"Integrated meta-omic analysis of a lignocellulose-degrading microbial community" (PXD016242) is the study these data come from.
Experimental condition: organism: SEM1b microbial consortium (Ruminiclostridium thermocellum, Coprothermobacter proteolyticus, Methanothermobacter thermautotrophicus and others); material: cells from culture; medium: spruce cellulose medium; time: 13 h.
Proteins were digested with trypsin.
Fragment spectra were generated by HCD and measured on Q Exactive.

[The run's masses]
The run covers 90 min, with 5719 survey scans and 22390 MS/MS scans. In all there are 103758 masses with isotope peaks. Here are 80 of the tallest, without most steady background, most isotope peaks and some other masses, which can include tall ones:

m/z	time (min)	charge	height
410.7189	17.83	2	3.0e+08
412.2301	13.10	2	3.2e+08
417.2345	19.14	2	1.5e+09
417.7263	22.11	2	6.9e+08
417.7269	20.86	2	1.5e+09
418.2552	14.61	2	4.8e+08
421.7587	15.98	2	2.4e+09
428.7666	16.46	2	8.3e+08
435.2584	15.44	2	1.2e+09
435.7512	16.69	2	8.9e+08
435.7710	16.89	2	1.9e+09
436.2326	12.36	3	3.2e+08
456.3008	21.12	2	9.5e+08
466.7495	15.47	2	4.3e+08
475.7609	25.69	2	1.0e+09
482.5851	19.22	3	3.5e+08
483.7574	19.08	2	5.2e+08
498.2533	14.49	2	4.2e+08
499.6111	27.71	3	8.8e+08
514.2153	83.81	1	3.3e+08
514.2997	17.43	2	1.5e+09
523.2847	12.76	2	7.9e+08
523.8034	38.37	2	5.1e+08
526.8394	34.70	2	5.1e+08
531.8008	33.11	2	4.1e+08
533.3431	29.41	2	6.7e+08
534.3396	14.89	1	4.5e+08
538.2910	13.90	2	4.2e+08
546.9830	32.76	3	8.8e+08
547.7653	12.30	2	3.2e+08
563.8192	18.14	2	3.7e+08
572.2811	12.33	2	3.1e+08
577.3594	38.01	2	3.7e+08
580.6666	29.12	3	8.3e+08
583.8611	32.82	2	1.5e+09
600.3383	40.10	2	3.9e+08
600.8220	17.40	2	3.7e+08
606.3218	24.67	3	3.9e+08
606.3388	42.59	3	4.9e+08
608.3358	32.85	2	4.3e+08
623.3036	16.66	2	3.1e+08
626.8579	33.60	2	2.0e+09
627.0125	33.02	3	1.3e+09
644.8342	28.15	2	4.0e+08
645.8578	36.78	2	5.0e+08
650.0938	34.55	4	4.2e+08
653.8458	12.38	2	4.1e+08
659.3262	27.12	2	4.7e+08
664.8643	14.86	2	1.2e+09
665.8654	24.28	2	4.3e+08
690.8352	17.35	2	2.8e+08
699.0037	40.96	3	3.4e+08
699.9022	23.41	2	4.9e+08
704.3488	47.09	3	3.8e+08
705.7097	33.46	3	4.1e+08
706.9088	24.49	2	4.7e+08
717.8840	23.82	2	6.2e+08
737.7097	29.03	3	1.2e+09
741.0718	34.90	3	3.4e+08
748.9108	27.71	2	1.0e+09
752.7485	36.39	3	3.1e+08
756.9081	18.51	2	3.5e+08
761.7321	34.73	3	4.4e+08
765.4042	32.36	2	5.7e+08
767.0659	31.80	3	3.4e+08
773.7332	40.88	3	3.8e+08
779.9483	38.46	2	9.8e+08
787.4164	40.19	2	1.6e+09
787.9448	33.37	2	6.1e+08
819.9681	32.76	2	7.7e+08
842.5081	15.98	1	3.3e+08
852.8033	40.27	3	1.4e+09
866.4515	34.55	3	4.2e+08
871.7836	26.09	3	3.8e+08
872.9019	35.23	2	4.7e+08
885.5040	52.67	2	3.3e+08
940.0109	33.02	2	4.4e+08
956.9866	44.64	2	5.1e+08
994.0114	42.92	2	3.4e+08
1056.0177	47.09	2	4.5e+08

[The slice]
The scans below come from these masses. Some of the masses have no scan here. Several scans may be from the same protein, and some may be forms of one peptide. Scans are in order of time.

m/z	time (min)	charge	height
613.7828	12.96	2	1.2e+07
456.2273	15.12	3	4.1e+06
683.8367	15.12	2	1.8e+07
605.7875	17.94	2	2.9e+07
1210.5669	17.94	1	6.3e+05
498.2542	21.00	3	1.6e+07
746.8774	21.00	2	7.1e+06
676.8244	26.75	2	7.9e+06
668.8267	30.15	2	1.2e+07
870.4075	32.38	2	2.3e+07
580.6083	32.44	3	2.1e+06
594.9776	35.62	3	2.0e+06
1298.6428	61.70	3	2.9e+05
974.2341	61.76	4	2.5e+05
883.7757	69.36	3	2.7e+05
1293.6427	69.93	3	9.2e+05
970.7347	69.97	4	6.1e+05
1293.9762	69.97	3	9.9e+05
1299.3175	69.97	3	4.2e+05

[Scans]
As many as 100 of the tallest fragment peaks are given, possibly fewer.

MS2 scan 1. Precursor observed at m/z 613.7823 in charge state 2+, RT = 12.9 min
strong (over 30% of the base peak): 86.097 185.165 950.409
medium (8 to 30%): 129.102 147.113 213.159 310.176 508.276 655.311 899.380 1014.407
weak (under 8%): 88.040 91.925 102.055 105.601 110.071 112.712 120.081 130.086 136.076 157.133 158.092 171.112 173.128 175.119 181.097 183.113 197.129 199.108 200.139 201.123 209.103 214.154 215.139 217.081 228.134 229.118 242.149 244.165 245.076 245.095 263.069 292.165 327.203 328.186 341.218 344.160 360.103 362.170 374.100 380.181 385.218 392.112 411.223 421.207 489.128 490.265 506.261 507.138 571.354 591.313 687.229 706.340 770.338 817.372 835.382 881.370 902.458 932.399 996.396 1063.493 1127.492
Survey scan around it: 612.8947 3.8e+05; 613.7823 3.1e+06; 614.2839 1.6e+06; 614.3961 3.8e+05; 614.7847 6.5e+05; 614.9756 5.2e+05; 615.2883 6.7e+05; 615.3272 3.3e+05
What it could be: {"VLDEDM(ox)PTYK": "secure, 99%"}
Fragment matches: {"a2": 185.17, "imm. L/I": 86.10, "y8-64": 950.41, "y8": 1014.41, "y4": 508.28, "b2": 213.16, "y1-18": 129.10, "y5": 655.31, "y2": 310.18, "y7": 899.38, "y1": 147.11, "imm. Y": 136.08, "y5-64": 591.31, "y6": 770.34, "y7-64": 835.38, "LD internal": 229.12, "y9-64": 1063.49, "DED internal": 360.10, "PT-18 internal": 181.10, "b3": 328.19, "y1-17": 130.09, "y9": 1127.49, "LD-28 internal": 201.12, "DE internal": 245.08, "y6-64": 706.34, "y4-18": 490.27, "DEDM(ox) internal": 507.14, "DE-28 internal": 217.08, "imm. E": 102.06, "PTY-18 internal": 344.16, "DM(ox) internal": 263.07, "PT internal": 199.11, "y3": 411.22, "EDM(ox)-18 internal": 374.10, "y8-18": 996.40, "PTY internal": 362.17, "PT-28 internal": 171.11, "y7-18": 881.37, "M(ox)P internal": 245.10, "EDM(ox) internal": 392.11, "imm. D": 88.04, "y2-18": 292.17}

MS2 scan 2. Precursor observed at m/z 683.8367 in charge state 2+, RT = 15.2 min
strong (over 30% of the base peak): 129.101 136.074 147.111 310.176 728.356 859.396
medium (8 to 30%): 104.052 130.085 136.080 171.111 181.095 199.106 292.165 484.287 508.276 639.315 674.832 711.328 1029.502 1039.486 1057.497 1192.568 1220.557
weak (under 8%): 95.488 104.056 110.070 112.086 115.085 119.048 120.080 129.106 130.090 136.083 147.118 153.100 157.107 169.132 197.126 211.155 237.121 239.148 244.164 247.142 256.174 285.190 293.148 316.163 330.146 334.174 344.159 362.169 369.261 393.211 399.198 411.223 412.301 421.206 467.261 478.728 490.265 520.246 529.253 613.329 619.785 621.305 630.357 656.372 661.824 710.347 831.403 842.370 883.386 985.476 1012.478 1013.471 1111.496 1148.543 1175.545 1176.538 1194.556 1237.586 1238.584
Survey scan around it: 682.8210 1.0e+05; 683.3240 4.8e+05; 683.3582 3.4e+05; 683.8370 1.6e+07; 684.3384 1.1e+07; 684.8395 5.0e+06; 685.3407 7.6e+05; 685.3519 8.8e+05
Against scan 1, this peptide measures about 140.11 Da heavier. Recurring here: scan 1's y1, y2, y3 and y4.
What it could be: {"RVLDEDMPTYK": "secure, 99%"}
Fragment matches: {"b6": 728.36, "imm. Y": 136.07, "b7": 859.40, "y2": 310.18, "y1": 147.11, "y1-18": 129.10, "b4": 484.29, "y4": 508.28, "y1-17": 130.09, "b9": 1057.50, "y5": 639.32, "b9-18": 1039.49, "PT-18 internal": 181.10, "a9": 1029.50, "imm. M": 104.05, "a10": 1192.57, "precursor-18^2+": 674.83, "PT-28 internal": 171.11, "b6-17": 711.33, "b10": 1220.56, "y2-18": 292.17, "PT internal": 199.11, "y3": 411.22, "PTY-18 internal": 344.16, "b7-17": 842.37, "b5": 613.33, "a7": 831.40, "y4-18": 490.27, "b3": 369.26, "y7": 883.39, "b4-17": 467.26, "y5-18": 621.31, "PTY internal": 362.17, "b8^2+": 478.73, "y3-18": 393.21, "MPT internal": 330.15, "imm. R-17": 112.09, "b6-18": 710.35, "b2": 256.17, "b2-17": 239.15, "y2-17": 293.15, "b9-18^2+": 520.25, "y9": 1111.50, "b9^2+": 529.25}

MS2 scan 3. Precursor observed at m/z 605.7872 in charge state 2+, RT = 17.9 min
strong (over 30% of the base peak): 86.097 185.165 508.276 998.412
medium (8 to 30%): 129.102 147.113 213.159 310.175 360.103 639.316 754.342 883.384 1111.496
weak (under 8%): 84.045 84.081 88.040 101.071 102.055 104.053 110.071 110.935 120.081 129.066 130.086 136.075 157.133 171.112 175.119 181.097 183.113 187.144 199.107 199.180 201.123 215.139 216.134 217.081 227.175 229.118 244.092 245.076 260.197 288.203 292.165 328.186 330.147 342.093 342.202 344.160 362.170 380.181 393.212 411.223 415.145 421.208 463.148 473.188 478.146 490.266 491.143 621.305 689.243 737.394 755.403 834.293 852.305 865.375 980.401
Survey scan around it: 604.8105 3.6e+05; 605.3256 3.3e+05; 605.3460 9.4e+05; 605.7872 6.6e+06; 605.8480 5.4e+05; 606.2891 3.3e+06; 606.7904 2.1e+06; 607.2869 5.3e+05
Compared with scan 1, this peptide measures about 15.99 Da lighter. Shared peaks include that scan's b2, b3, y1, y2, y3 and y4. Moved by the same mass: that scan's y5 to 639.32, y6 to 754.34, y7 to 883.38, y8 to 998.41, y9 to 1111.50.
What it could be: {"VLDEDMPTYK": "secure, 99%"}
Fragment matches: {"a2": 185.17, "imm. L/I": 86.10, "y4": 508.28, "y8": 998.41, "b2": 213.16, "y5": 639.32, "DED internal": 360.10, "y2": 310.18, "y7": 883.38, "y9": 1111.50, "y1-18": 129.10, "y6": 754.34, "y1": 147.11, "imm. K-17": 84.08, "LD internal": 229.12, "LD-28 internal": 201.12, "DE internal": 245.08, "y4-18": 490.27, "b3": 328.19, "PT internal": 199.11, "y1-17": 130.09, "PT-18 internal": 181.10, "imm. Y": 136.08, "PTY-18 internal": 344.16, "y3": 411.22, "DEDM internal": 491.14, "DE-28 internal": 217.08, "y7-18": 865.38, "imm. M": 104.05, "PTY internal": 362.17, "PT-28 internal": 171.11, "y2-18": 292.17, "y5-18": 621.31, "y8-18": 980.40, "MPT internal": 330.15, "imm. E-18": 84.05, "y3-18": 393.21, "LDED internal": 473.19, "imm. D": 88.04, "imm. E": 102.06, "DED-18 internal": 342.09}

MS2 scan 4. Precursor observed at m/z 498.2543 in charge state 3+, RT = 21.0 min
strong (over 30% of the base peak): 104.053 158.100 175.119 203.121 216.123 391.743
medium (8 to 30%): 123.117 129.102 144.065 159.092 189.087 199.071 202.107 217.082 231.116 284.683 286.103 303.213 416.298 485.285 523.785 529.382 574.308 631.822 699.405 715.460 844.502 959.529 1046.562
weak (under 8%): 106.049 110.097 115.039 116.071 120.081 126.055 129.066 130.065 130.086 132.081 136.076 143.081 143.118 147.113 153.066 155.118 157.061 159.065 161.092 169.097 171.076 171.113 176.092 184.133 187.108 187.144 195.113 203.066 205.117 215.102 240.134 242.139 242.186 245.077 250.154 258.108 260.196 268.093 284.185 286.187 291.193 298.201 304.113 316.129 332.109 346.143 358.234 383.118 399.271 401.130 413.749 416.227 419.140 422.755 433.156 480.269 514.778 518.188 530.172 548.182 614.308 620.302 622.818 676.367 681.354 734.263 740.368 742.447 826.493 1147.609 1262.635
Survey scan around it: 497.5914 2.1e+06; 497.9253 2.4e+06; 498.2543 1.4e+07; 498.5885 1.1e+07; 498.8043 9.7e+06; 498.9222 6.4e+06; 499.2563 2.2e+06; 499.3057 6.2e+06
What it could be: {"MVDTSDEWIIKR": "secure, 99%"}
Fragment matches: {"a2": 203.12, "imm. M": 104.05, "y1": 175.12, "y3": 416.30, "y5": 715.46, "TS internal": 189.09, "y4": 529.38, "y10^2+": 631.82, "y8": 1046.56, "DT internal": 217.08, "y2": 303.21, "y9^2+": 574.31, "imm. W": 159.09, "b2": 231.12, "y7": 959.53, "y6": 844.50, "y8^2+": 523.79, "DT-18 internal": 199.07, "DTS-18 internal": 286.10, "VD internal": 215.10, "y6-18^2+": 413.75, "y10-18^2+": 622.82, "SD internal": 203.07, "SDE internal": 332.11, "TS-18 internal": 171.08, "DTS internal": 304.11, "y7^2+": 480.27, "b3": 346.14, "DE internal": 245.08, "VD-28 internal": 187.11, "y9": 1147.61, "DTSD internal": 419.14, "y11^2+": 681.35, "y2-17": 286.19, "y6^2+": 422.76, "y10": 1262.64, "y8-18^2+": 514.78, "y5^2+": 358.23, "TS-28 internal": 161.09, "TSDE internal": 433.16, "y3-17": 399.27, "y6-18": 826.49, "SDEW internal": 518.19, "IK internal": 242.19, "EW internal": 316.13}

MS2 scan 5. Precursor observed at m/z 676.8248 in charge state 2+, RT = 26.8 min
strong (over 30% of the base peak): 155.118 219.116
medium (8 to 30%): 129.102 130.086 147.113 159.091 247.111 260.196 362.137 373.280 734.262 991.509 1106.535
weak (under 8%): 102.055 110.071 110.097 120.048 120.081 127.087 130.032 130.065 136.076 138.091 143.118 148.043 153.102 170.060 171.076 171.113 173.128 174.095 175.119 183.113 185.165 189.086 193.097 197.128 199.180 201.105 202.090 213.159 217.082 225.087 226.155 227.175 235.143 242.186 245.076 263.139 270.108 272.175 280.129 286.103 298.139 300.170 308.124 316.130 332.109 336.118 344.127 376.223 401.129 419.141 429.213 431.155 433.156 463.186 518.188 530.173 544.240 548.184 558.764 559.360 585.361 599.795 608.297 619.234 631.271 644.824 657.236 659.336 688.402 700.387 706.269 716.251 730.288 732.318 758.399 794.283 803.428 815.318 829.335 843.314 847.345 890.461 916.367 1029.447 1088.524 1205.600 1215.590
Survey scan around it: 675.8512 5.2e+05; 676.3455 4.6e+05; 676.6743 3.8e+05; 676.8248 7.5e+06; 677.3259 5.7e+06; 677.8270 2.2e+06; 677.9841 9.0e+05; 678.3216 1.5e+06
What it could be: {"M(ox)VDTSDEWIIK": "secure, 99%"}
Fragment matches: {"a2": 219.12, "y1": 147.11, "y9": 1106.54, "b2": 247.11, "y2": 260.20, "y1-18": 129.10, "imm. W": 159.09, "y1-17": 130.09, "b3": 362.14, "y3": 373.28, "y8": 991.51, "y4": 559.36, "y7": 890.46, "b3-64": 298.14, "y5": 688.40, "b2-64": 183.11, "DEW internal": 431.16, "precursor-64^2+": 644.82, "SDEW internal": 518.19, "y6": 803.43, "y9-18": 1088.52, "SDE internal": 332.11, "b7-64": 730.29, "WI internal": 300.17, "y10": 1205.60, "DT internal": 217.08, "b8-64": 916.37, "EW internal": 316.13, "II-28 internal": 199.18, "imm. E": 102.06, "TSDE internal": 433.16, "y2-18": 242.19, "WI-28 internal": 272.18, "TS internal": 189.09, "II internal": 227.18, "DEWI internal": 544.24, "b4": 463.19, "DTSD internal": 419.14, "DE internal": 245.08, "EWI internal": 429.21, "b9-64": 1029.45, "b3-18": 344.13, "a1": 120.05, "b7": 794.28, "TS-18 internal": 171.08}

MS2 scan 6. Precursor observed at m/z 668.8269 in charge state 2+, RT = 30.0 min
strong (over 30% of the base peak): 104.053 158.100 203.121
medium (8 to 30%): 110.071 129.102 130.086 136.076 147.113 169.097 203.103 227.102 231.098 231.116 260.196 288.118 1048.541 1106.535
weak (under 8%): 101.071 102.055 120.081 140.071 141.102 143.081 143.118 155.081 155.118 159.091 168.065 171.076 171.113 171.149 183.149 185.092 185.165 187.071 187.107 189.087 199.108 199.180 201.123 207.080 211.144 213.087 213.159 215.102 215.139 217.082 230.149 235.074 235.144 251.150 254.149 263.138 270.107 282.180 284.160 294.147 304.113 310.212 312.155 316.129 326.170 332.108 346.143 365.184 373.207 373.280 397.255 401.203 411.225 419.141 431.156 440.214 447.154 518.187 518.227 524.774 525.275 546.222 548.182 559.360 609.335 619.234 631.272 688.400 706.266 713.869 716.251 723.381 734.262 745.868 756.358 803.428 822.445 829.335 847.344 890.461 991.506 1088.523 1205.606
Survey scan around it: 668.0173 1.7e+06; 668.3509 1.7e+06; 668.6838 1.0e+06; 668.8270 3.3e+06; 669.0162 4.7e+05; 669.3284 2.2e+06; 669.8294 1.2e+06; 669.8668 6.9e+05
Relative to scan 5, the neutral mass is about 16.00 Da lighter. Shared peaks include scan 5's y3, y4, y5, y6, y7, y8, y9 and y10. Moved by the same mass: that scan's b2 to 231.12, b3 to 346.14.
What it could be: {"MVDTSDEWIIK": "secure, 99%"}
Fragment matches: {"a2": 203.12, "imm. M": 104.05, "y9": 1106.54, "y1-18": 129.10, "b2": 231.12, "y1": 147.11, "y2": 260.20, "y1-17": 130.09, "y8": 991.51, "y3": 373.28, "y7": 890.46, "y4": 559.36, "DT internal": 217.08, "imm. W": 159.09, "b3": 346.14, "VD internal": 215.10, "imm. E": 102.06, "SDEW internal": 518.19, "y5": 688.40, "DEW internal": 431.16, "y6": 803.43, "TS internal": 189.09, "y10": 1205.61, "SDE internal": 332.11, "y9-18": 1088.52, "VD-28 internal": 187.11, "EW internal": 316.13, "TS-18 internal": 171.08, "DTSD internal": 419.14, "DTS internal": 304.11}

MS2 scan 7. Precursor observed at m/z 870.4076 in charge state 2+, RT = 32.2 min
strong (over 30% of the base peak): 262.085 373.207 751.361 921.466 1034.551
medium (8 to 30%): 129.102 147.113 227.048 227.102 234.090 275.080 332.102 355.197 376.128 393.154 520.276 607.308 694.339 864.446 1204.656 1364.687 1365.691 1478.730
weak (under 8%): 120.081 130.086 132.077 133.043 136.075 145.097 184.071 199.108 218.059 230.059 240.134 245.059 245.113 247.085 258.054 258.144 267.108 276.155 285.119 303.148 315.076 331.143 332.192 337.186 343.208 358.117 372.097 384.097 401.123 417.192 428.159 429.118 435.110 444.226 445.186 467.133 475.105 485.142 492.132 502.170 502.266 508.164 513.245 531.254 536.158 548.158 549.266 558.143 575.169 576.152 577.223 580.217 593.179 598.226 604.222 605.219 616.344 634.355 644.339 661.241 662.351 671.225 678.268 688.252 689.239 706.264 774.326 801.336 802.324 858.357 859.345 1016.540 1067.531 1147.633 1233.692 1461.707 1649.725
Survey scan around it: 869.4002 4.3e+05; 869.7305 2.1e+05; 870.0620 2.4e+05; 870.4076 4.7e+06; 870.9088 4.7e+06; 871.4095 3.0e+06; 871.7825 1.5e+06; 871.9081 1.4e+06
What it could be: {"TC(cam)NC(cam)GILGLGSSFPEK": "secure, 99%"}
Fragment matches: {"y3": 373.21, "y9": 921.47, "y10": 1034.55, "b2": 262.09, "y7": 751.36, "C(cam)N internal": 275.08, "y12": 1204.66, "y4": 520.28, "PE internal": 227.10, "y1": 147.11, "y14": 1478.73, "NC(cam)G internal": 332.10, "y8": 864.45, "b3": 376.13, "y5": 607.31, "y6": 694.34, "y13 iso1": 1365.69, "y13": 1364.69, "y1-18": 129.10, "a2": 234.09, "y3-18": 355.20, "b4": 536.16, "a6": 678.27, "NC(cam)GI internal": 445.19, "y11": 1147.63, "y2-18": 258.14, "C(cam)GI internal": 331.14, "y2": 276.16, "PE-28 internal": 199.11, "b6": 706.26, "imm. F": 120.08, "y1-17": 130.09, "b6-17": 689.24, "b5": 593.18, "C(cam)G internal": 218.06, "b5-17": 576.15, "imm. C(cam)": 133.04, "C(cam)NC(cam) internal": 435.11, "C(cam)NC(cam)G internal": 492.13, "b6-18": 688.25, "b3-18": 358.12, "C(cam)N-28 internal": 247.09, "a4": 508.16, "b5-18": 575.17, "b7-17": 802.32, "C(cam)GIL internal": 444.23, "b8-18": 858.36, "y4-18": 502.27, "b7-18": 801.34, "b8-17": 859.35, "y10-18": 1016.54, "y14-17": 1461.71}

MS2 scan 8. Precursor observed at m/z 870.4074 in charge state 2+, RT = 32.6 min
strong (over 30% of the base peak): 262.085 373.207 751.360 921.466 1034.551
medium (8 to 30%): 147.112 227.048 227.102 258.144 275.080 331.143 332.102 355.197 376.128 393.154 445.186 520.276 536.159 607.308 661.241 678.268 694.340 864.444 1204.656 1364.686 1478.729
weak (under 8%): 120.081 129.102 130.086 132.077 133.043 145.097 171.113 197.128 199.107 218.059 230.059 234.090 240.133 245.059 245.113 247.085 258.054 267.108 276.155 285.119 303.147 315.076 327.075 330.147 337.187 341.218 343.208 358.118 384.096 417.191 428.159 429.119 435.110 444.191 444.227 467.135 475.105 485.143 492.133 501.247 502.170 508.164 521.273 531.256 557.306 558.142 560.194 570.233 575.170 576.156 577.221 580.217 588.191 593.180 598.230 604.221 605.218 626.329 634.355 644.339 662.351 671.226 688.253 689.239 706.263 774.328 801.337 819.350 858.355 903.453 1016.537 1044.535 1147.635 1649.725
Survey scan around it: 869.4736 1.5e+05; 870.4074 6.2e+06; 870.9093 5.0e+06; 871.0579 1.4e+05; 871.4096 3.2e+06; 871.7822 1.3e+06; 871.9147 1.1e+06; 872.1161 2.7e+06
The same precursor as scan 7 and at about the same time. The peaks in common include that scan's y7, y8, y9, y10, y11, y12, y13 and y14.
What it could be: {"TC(cam)NC(cam)GILGLGSSFPEK": "secure, 99%"}
Fragment matches: {"y3": 373.21, "y10": 1034.55, "y9": 921.47, "b2": 262.09, "y7": 751.36, "y12": 1204.66, "C(cam)N internal": 275.08, "y4": 520.28, "PE internal": 227.10, "NC(cam)G internal": 332.10, "y14": 1478.73, "y13": 1364.69, "y8": 864.44, "y1": 147.11, "b3": 376.13, "y5": 607.31, "y6": 694.34, "y3-18": 355.20, "b4": 536.16, "a6": 678.27, "y2-18": 258.14, "NC(cam)GI internal": 445.19, "C(cam)GI internal": 331.14, "a2": 234.09, "b6": 706.26, "b5": 593.18, "y11": 1147.64, "PE-28 internal": 199.11, "y1-18": 129.10, "y2": 276.16, "y1-17": 130.09, "C(cam)NC(cam) internal": 435.11, "C(cam)G internal": 218.06, "imm. F": 120.08, "b6-18": 688.25, "imm. C(cam)": 133.04, "C(cam)NC(cam)G internal": 492.13, "b6-17": 689.24, "b5-17": 576.16, "b5-18": 575.17, "C(cam)N-28 internal": 247.09, "y10-18": 1016.54, "b7": 819.35, "y9-18": 903.45, "b3-18": 358.12, "C(cam)GIL internal": 444.23, "b7-18": 801.34, "GILG internal": 341.22, "a4": 508.16, "GI internal": 171.11, "b8-18": 858.36}

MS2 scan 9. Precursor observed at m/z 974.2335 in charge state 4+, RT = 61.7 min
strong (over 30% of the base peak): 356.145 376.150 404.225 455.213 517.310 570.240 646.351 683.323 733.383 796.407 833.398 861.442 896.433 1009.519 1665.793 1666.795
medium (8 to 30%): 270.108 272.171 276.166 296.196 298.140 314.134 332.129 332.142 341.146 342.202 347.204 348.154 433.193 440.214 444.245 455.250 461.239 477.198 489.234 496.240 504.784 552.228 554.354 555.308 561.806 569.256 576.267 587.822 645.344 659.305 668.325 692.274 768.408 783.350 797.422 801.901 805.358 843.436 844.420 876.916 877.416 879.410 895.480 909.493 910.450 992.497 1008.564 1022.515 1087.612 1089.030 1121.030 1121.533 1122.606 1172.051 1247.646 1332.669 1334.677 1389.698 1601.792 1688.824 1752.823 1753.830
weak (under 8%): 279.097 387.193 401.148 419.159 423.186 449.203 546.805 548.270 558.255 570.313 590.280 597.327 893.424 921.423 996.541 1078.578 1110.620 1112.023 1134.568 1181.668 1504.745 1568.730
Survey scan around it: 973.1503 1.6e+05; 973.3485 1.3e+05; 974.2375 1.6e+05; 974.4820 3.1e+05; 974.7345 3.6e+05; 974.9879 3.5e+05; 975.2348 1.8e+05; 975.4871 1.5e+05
What it could be: {"VNPEEVDLIIVTTETPDYLSPSM(ox)SC(cam)LIQSEIGATR": "secure, 99%"}
Fragment matches: {"y8": 861.44, "y4": 404.23, "y7": 733.38, "PDY internal": 376.15, "b9": 1009.52, "y15 iso1": 1666.80, "y5": 517.31, "y15": 1665.79, "b8": 896.43, "PEEVDL internal": 683.32, "PEE internal": 356.15, "PEEVD internal": 570.24, "y6": 646.35, "PEEV internal": 455.21, "y15^2+": 833.40, "PDYLS internal": 576.27, "y16 iso1": 1753.83, "y20^2+ iso1": 1121.53, "y12": 1334.68, "y15-64": 1601.79, "y2": 276.17, "y10": 1087.61, "y16": 1752.82, "TPD internal": 314.13, "y8-17": 844.42, "y16^2+ iso1": 877.42, "y3": 347.20, "y11": 1247.65, "b5": 569.26, "b5-17": 552.23, "y16-64": 1688.82, "PDYL internal": 489.23, "b6": 668.33, "y16^2+": 876.92, "b10": 1122.61, "y20^2+": 1121.03, "YLSP internal": 461.24, "y8-18": 843.44, "b9-17": 992.50, "TTE internal": 332.14, "PSM(ox) internal": 332.13, "NPE internal": 341.15, "DLI internal": 342.20, "b4": 440.21, "TTET internal": 433.19, "b8-17": 879.41, "b7": 783.35, "TPDY internal": 477.20, "PSM(ox)SC(cam)L internal": 692.27, "y20-64^2+": 1089.03, "y20-18^2+": 1112.02, "y14-64": 1504.75, "b4-17": 423.19, "DY internal": 279.10, "y14": 1568.73, "SPSM(ox) internal": 419.16}

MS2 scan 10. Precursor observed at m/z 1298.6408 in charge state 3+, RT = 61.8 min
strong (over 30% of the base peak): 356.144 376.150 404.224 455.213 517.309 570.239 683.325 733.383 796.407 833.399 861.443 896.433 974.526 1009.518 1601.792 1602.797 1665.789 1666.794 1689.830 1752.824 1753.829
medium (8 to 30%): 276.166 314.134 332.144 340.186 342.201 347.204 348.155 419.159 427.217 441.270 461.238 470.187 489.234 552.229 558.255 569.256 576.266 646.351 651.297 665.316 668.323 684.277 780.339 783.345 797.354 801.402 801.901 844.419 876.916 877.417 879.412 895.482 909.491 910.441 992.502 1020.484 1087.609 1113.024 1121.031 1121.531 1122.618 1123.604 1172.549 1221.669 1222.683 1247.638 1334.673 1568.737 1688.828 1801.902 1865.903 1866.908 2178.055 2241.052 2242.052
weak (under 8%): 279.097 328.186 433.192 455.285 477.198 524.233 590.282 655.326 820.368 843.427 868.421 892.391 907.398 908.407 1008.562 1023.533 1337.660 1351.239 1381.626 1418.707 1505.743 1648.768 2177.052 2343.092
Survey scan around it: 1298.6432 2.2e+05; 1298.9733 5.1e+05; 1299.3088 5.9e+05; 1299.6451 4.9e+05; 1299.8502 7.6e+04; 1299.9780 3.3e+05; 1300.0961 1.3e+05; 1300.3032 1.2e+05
The same neutral mass as scan 9, in a different charge state and at about the same time. Shared peaks include scan 9's y11, y12, y14, y15, y15^2+, y16, y16^2+ and y20^2+.
What it could be: {"VNPEEVDLIIVTTETPDYLSPSM(ox)SC(cam)LIQSEIGATR": "secure, 99%"}
Fragment matches: {"y15 iso1": 1666.79, "y15": 1665.79, "y8": 861.44, "y4": 404.22, "y16 iso1": 1753.83, "y15-64 iso1": 1602.80, "b9": 1009.52, "y15-64": 1601.79, "y7": 733.38, "y16": 1752.82, "PEEVD internal": 570.24, "b8": 896.43, "PEE internal": 356.14, "y5": 517.31, "y15^2+": 833.40, "y9": 974.53, "PEEV internal": 455.21, "y16-64 iso1": 1689.83, "PDY internal": 376.15, "PEEVDL internal": 683.33, "b5": 569.26, "y12": 1334.67, "y20^2+ iso1": 1121.53, "y16-64": 1688.83, "y20 iso1": 2242.05, "y6": 646.35, "y2": 276.17, "y16^2+ iso1": 877.42, "b6": 668.32, "y10": 1087.61, "b5-17": 552.23, "NPEE internal": 470.19, "y11": 1247.64, "y20^2+": 1121.03, "b7": 783.35, "TPD internal": 314.13, "PDYLS internal": 576.27, "PDYL internal": 489.23, "y16^2+": 876.92, "y20-64 iso1": 2178.06, "y20": 2241.05, "DLI internal": 342.20, "y3": 347.20, "b8-17": 879.41, "y15-64^2+ iso1": 801.90, "b11 iso1": 1222.68, "y8-17": 844.42, "VDLI internal": 441.27, "YLSP internal": 461.24, "y15-64^2+": 801.40, "y17-64": 1801.90, "y14": 1568.74, "b6-17": 651.30, "TTE internal": 332.14, "SPSM(ox) internal": 419.16, "b11": 1221.67, "y20-64": 2177.05, "y8-18": 843.43, "TPDY internal": 477.20, "VDL internal": 328.19, "TTET internal": 433.19, "DY internal": 279.10, "DLII internal": 455.29, "y15-17": 1648.77}

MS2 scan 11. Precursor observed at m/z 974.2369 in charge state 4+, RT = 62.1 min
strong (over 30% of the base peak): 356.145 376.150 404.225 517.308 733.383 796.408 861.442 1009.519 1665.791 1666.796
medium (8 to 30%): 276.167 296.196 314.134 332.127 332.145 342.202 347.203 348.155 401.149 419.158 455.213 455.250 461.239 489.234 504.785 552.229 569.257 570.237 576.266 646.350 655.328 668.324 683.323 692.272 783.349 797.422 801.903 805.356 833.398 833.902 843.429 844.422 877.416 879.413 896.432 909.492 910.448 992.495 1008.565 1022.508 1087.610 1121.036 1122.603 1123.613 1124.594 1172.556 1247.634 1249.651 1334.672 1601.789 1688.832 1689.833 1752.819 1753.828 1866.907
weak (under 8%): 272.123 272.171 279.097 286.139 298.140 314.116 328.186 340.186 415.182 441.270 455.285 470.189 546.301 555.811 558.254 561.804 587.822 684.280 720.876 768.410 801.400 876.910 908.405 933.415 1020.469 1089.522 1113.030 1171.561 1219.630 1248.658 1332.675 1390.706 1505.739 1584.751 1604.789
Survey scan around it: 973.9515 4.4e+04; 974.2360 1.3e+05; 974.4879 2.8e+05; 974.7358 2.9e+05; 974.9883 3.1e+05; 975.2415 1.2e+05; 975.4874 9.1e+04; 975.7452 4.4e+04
Same precursor as scan 9 and at about the same time. Recurring here: that scan's y10, y11, y12, y15, y15^2+, y16, y16^2+ and y20^2+.
What it could be: {"VNPEEVDLIIVTTETPDYLSPSM(ox)SC(cam)LIQSEIGATR": "secure, 99%"}
Fragment matches: {"y8": 861.44, "y7": 733.38, "y4": 404.23, "y5": 517.31, "PEE internal": 356.15, "y15 iso1": 1666.80, "PDY internal": 376.15, "b9": 1009.52, "y15": 1665.79, "y16 iso1": 1753.83, "PEEVD internal": 570.24, "y15-64": 1601.79, "y6": 646.35, "b8": 896.43, "PEEVDL internal": 683.32, "y12": 1334.67, "PEEV internal": 455.21, "y15^2+ iso1": 833.90, "y16-64 iso1": 1689.83, "y10": 1087.61, "y2": 276.17, "y8-17": 844.42, "y3": 347.20, "y15^2+": 833.40, "TPD internal": 314.13, "PDYLS internal": 576.27, "b5-17": 552.23, "y20^2+": 1121.04, "y16-64": 1688.83, "b10 iso1": 1123.61, "b5": 569.26, "y11": 1247.63, "y16": 1752.82, "y15-64^2+ iso1": 801.90, "SPSM(ox) internal": 419.16, "YLSP internal": 461.24, "PDYL internal": 489.23, "DLI internal": 342.20, "b7": 783.35, "b10": 1122.60, "b6": 668.32, "TTE internal": 332.15, "y8-18": 843.43, "PSM(ox) internal": 332.13, "b8-17": 879.41, "b9-17": 992.50, "PSM(ox)SC(cam)L internal": 692.27, "y15-64^2+": 801.40, "PSM(ox)-18 internal": 314.12, "VDL internal": 328.19, "y16^2+": 876.91, "DY internal": 279.10, "NPEE internal": 470.19, "VDLI internal": 441.27, "y21^2+": 1171.56, "DLII internal": 455.29, "y29-18^2+": 1604.79, "SPS internal": 272.12}

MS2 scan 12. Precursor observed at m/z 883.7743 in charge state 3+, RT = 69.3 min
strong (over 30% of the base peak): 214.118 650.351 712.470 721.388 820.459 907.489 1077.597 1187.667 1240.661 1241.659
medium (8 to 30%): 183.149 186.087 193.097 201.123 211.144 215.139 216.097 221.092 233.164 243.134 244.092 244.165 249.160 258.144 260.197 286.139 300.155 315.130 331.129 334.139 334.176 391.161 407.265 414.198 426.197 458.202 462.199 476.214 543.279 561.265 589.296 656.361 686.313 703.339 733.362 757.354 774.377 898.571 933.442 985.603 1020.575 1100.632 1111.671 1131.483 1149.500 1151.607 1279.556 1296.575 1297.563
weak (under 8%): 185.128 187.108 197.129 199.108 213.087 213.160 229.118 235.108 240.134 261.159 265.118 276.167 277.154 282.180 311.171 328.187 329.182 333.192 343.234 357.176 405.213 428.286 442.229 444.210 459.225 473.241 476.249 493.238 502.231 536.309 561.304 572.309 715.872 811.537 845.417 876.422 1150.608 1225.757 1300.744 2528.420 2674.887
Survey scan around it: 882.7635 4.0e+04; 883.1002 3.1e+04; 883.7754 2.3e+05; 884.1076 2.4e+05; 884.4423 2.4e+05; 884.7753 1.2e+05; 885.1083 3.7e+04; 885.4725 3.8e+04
What it could be: {"AAAFDLNAAC(cam)SGFIYGLSVANQ(deam)FIK": "probable, 95%"}
Fragment matches: {"y8": 907.49, "y6": 721.39, "y10": 1077.60, "y11 iso1": 1241.66, "y11": 1240.66, "y7": 820.46, "b3": 214.12, "y5": 650.35, "y3": 407.27, "b8": 774.38, "AFD internal": 334.14, "b12": 1149.50, "y2": 260.20, "ANQ(deam)F internal": 462.20, "GLS internal": 258.14, "b7-17": 686.31, "IYG internal": 334.18, "NQ(deam)F internal": 391.16, "b13": 1296.58, "ANQ(deam) internal": 315.13, "b7": 703.34, "b13-17": 1279.56, "b5": 476.21, "b5-18": 458.20, "b8-17": 757.35, "y9": 1020.58, "DLNA internal": 414.20, "b6": 589.30, "b12-18": 1131.48, "y4": 536.31, "a6": 561.30, "GLS-18 internal": 240.13, "SGFI internal": 405.21, "b9": 845.42}

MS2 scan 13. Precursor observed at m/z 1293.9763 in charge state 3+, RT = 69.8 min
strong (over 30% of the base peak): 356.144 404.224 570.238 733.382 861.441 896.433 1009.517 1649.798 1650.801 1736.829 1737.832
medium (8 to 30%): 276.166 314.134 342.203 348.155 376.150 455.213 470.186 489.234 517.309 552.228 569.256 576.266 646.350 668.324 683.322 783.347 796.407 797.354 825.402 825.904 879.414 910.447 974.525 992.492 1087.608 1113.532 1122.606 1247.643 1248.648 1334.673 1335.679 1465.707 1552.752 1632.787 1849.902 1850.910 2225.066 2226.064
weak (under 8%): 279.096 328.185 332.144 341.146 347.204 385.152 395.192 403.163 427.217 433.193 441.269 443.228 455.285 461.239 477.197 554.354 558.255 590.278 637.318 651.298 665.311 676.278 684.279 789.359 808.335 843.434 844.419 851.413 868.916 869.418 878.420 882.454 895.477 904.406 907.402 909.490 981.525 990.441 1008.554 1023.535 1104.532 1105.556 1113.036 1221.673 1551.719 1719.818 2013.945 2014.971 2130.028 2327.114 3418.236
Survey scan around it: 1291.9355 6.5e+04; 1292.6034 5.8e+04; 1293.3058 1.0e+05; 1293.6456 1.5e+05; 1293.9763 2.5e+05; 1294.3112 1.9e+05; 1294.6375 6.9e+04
What it could be: {"VNPEEVDLIIVTTETPDYLSPSMSC(cam)LIQSEIGATR selected as M+2": "secure, 99%"}
Fragment matches: {"y15 iso1": 1650.80, "y15": 1649.80, "y16 iso1": 1737.83, "y16": 1736.83, "y4": 404.22, "y8": 861.44, "b9": 1009.52, "y7": 733.38, "PEEVD internal": 570.24, "b8": 896.43, "PEE internal": 356.14, "y12 iso1": 1335.68, "PDY internal": 376.15, "y12": 1334.67, "y9": 974.53, "PEEVDL internal": 683.32, "b5": 569.26, "y20 iso1": 2226.06, "y5": 517.31, "y15^2+ iso1": 825.90, "PEEV internal": 455.21, "y17 iso1": 1850.91, "b10": 1122.61, "y15^2+": 825.40, "PDYLS internal": 576.27, "y6": 646.35, "b5-17": 552.23, "y20": 2225.07, "y2": 276.17, "y20^2+ iso1": 1113.53, "y17": 1849.90, "b8-17": 879.41, "y10": 1087.61, "y14": 1552.75, "y11 iso1": 1248.65, "b6": 668.32, "b7": 783.35, "y11": 1247.64, "PDYL internal": 489.23, "b9-17": 992.49, "DLI internal": 342.20, "NPEE internal": 470.19, "TPD internal": 314.13, "y13": 1465.71, "y16^2+ iso1": 869.42, "YLSP internal": 461.24, "b11": 1221.67, "y3": 347.20, "TTE internal": 332.14, "y8-17": 844.42, "a9": 981.53, "b6-17": 651.30, "TTET internal": 433.19, "NPE internal": 341.15, "DLII internal": 455.29, "y16^2+": 868.92, "VDLI internal": 441.27, "y8-18": 843.43, "VDL internal": 328.19, "y20^2+": 1113.04, "PSMSC(cam)L internal": 676.28, "SPSM internal": 403.16, "DY internal": 279.10, "TPDY internal": 477.20, "b8-18": 878.42}

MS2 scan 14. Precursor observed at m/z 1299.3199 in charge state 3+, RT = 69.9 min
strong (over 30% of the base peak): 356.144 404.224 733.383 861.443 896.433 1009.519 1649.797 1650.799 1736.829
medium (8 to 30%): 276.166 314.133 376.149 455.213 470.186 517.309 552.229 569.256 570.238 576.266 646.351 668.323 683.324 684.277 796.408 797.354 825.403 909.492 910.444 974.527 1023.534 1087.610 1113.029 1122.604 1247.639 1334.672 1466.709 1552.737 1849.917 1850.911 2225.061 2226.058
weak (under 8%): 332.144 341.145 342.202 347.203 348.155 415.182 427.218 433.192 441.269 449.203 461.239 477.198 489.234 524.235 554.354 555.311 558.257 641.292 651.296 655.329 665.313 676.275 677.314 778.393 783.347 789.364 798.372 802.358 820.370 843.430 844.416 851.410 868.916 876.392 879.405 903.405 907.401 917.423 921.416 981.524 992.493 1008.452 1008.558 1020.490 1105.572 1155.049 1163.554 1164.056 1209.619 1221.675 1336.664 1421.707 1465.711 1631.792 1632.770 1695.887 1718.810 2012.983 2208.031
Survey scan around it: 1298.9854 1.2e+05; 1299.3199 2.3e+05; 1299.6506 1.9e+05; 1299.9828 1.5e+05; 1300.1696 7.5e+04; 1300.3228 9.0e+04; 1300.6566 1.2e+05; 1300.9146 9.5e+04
What it could be: {"VNPEEVDLIIVTTETP(ox)DYLSPSMSC(cam)LIQSEIGATR selected as M+2": "probable, 90%"}
Fragment matches: {"y15 iso1": 1650.80, "y15": 1649.80, "y16": 1736.83, "y4": 404.22, "y8": 861.44, "b9": 1009.52, "b8": 896.43, "y7": 733.38, "PEE internal": 356.14, "y12": 1334.67, "PEEVD internal": 570.24, "y5": 517.31, "b10": 1122.60, "PEEV internal": 455.21, "y15^2+": 825.40, "y9": 974.53, "b5": 569.26, "PEEVDL internal": 683.32, "y6": 646.35, "b5-17": 552.23, "y17 iso1": 1850.91, "y11": 1247.64, "y10": 1087.61, "y2": 276.17, "TTE-18 internal": 314.13, "b6": 668.32, "y17": 1849.92, "y14": 1552.74, "NPEE internal": 470.19, "y13 iso1": 1466.71, "b7": 783.35, "y16^2+": 868.92, "YLSP internal": 461.24, "y13": 1465.71, "b11": 1221.68, "b9-17": 992.49, "b8-17": 879.41, "PSMSC(cam)L internal": 676.28, "y15-17": 1632.77, "y8-17": 844.42, "DLI internal": 342.20, "b10-17": 1105.57, "y3": 347.20, "y16-18": 1718.81, "TTE internal": 332.14, "y8-18": 843.43, "y15-18": 1631.79, "NPE internal": 341.15, "y18": 2012.98, "b6-17": 651.30, "VDLI internal": 441.27, "a9": 981.52, "TTET internal": 433.19}

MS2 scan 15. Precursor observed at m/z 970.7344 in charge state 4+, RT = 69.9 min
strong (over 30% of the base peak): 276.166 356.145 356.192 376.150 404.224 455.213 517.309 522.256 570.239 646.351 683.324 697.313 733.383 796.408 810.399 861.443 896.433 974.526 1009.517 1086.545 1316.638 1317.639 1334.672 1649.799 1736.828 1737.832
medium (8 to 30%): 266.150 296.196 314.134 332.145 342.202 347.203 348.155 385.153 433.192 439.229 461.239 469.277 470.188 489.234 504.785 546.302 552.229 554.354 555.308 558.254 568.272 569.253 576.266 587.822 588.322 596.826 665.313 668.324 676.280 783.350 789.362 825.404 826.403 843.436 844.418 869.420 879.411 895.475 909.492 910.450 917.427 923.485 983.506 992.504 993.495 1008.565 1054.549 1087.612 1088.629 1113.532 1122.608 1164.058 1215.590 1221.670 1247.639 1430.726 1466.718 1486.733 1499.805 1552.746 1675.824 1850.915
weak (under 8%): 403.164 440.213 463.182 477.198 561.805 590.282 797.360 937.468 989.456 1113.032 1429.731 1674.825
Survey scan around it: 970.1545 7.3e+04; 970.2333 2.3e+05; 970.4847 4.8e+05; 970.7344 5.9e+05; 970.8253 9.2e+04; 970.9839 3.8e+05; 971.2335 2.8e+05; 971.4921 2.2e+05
What it could be: {"VNPEEVDLIIVTTETPDYLSPSMSC(cam)LIQSEIGATR selected as M+2": "secure, 99%"}
Fragment matches: {"y7": 733.38, "y8": 861.44, "y4": 404.22, "y15": 1649.80, "y9": 974.53, "PDY internal": 376.15, "PEE internal": 356.15, "y5": 517.31, "b9": 1009.52, "y12-17": 1317.64, "y16 iso1": 1737.83, "y2": 276.17, "b8": 896.43, "PEEV internal": 455.21, "PEEVD internal": 570.24, "y6": 646.35, "y12": 1334.67, "y16": 1736.83, "PEEVDL internal": 683.32, "PDYLS internal": 576.27, "y8-18": 843.44, "b10": 1122.61, "PDYL internal": 489.23, "y3": 347.20, "y11": 1247.64, "TPD internal": 314.13, "y20^2+ iso1": 1113.53, "y8-17": 844.42, "b5-17": 552.23, "YLSP internal": 461.24, "b5": 569.25, "y10": 1087.61, "y15^2+": 825.40, "b6": 668.32, "TTE internal": 332.15, "NPEE internal": 470.19, "PSMSC(cam)L internal": 676.28, "y14": 1552.75, "b7": 783.35, "b11": 1221.67, "b8-17": 879.41, "TTET internal": 433.19, "DLI internal": 342.20, "SPSM internal": 403.16, "b4": 440.21, "TPDY internal": 477.20, "y20^2+": 1113.03}

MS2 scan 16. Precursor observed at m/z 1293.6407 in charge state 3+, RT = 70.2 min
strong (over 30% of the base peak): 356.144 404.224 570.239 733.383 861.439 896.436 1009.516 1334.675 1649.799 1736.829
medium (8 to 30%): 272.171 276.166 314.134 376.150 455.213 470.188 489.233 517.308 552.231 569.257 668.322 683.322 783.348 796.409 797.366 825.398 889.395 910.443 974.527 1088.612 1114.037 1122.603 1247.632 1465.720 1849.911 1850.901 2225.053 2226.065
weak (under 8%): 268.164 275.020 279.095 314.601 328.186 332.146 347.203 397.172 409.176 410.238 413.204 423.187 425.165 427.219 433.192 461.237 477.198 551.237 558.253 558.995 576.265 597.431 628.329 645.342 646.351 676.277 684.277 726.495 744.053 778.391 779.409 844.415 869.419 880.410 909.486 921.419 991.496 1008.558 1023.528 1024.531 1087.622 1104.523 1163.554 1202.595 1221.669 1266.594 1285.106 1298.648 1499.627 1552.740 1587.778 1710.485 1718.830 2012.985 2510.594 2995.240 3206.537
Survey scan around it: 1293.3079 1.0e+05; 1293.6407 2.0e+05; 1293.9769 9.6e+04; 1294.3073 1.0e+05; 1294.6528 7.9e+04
What it could be: {"VNPEEVDLIIVTTETPDYLSPSMSC(cam)LIQSEIGATR selected as M+1": "secure, 99%"}
Fragment matches: {"y15": 1649.80, "y16": 1736.83, "y4": 404.22, "b9": 1009.52, "y8": 861.44, "PEE internal": 356.14, "y12": 1334.68, "PEEVD internal": 570.24, "y7": 733.38, "b8": 896.44, "y17 iso1": 1850.90, "PDY internal": 376.15, "y20 iso1": 2226.07, "y9": 974.53, "b5-17": 552.23, "y17": 1849.91, "y15^2+": 825.40, "y20": 2225.05, "y11": 1247.63, "b10": 1122.60, "PEEV internal": 455.21, "y5": 517.31, "TPD internal": 314.13, "b5": 569.26, "PEEVDL internal": 683.32, "b6": 668.32, "NPEE internal": 470.19, "b7": 783.35, "PDYL internal": 489.23, "y2": 276.17, "y13": 1465.72, "PDYLS internal": 576.27, "y3": 347.20, "y6": 646.35, "PSMSC(cam)L internal": 676.28, "y14": 1552.74, "b11": 1221.67, "TTET internal": 433.19, "y8-17": 844.42, "y21^2+": 1163.55, "y16-18": 1718.83, "b4-17": 423.19, "YLSP internal": 461.24, "TPDY internal": 477.20, "y18": 2012.99, "y20-17^2+": 1104.52, "TTE internal": 332.15, "VDL internal": 328.19, "DY internal": 279.10}

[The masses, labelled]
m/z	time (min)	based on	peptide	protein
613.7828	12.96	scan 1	VLDEDM(ox)PTYK	fabH
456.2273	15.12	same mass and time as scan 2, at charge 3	RVLDEDMPTYK	fabH
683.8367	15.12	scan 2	RVLDEDMPTYK	fabH
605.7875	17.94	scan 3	VLDEDMPTYK	fabH
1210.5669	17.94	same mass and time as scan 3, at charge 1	VLDEDMPTYK	fabH
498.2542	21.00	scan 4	MVDTSDEWIIKR	fabH
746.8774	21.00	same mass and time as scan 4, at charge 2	MVDTSDEWIIKR	fabH
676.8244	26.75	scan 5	M(ox)VDTSDEWIIK	fabH
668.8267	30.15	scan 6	MVDTSDEWIIK	fabH
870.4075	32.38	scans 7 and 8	TC(cam)NC(cam)GILGLGSSFPEK	fabH
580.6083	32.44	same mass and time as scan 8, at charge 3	TC(cam)NC(cam)GILGLGSSFPEK	fabH
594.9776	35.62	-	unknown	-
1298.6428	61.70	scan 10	VNPEEVDLIIVTTETPDYLSPSM(ox)SC(cam)LIQSEIGATR	fabH
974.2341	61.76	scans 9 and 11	VNPEEVDLIIVTTETPDYLSPSM(ox)SC(cam)LIQSEIGATR	fabH
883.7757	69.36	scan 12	AAAFDLNAAC(cam)SGFIYGLSVANQ(deam)FIK	fabH
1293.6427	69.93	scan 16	VNPEEVDLIIVTTETPDYLSPSMSC(cam)LIQSEIGATR selected as M+1	fabH
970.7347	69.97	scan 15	VNPEEVDLIIVTTETPDYLSPSMSC(cam)LIQSEIGATR selected as M+2	fabH
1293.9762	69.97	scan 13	VNPEEVDLIIVTTETPDYLSPSMSC(cam)LIQSEIGATR selected as M+2	fabH
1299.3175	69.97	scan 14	VNPEEVDLIIVTTETP(ox)DYLSPSMSC(cam)LIQSEIGATR selected as M+2	fabH

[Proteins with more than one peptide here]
- Scans 1, 2, 3, 4, 5, 6, 7, 8, 9, 10, 11, 12, 13, 14, 15 and 16: 7 peptides of Beta-ketoacyl-[acyl-carrier-protein] synthase III (fabH, A3DDZ1, Acetivibrio thermocellus). These scans cover residues 4-19, 29-40, 47-57 and 72-131 of its 331 residues.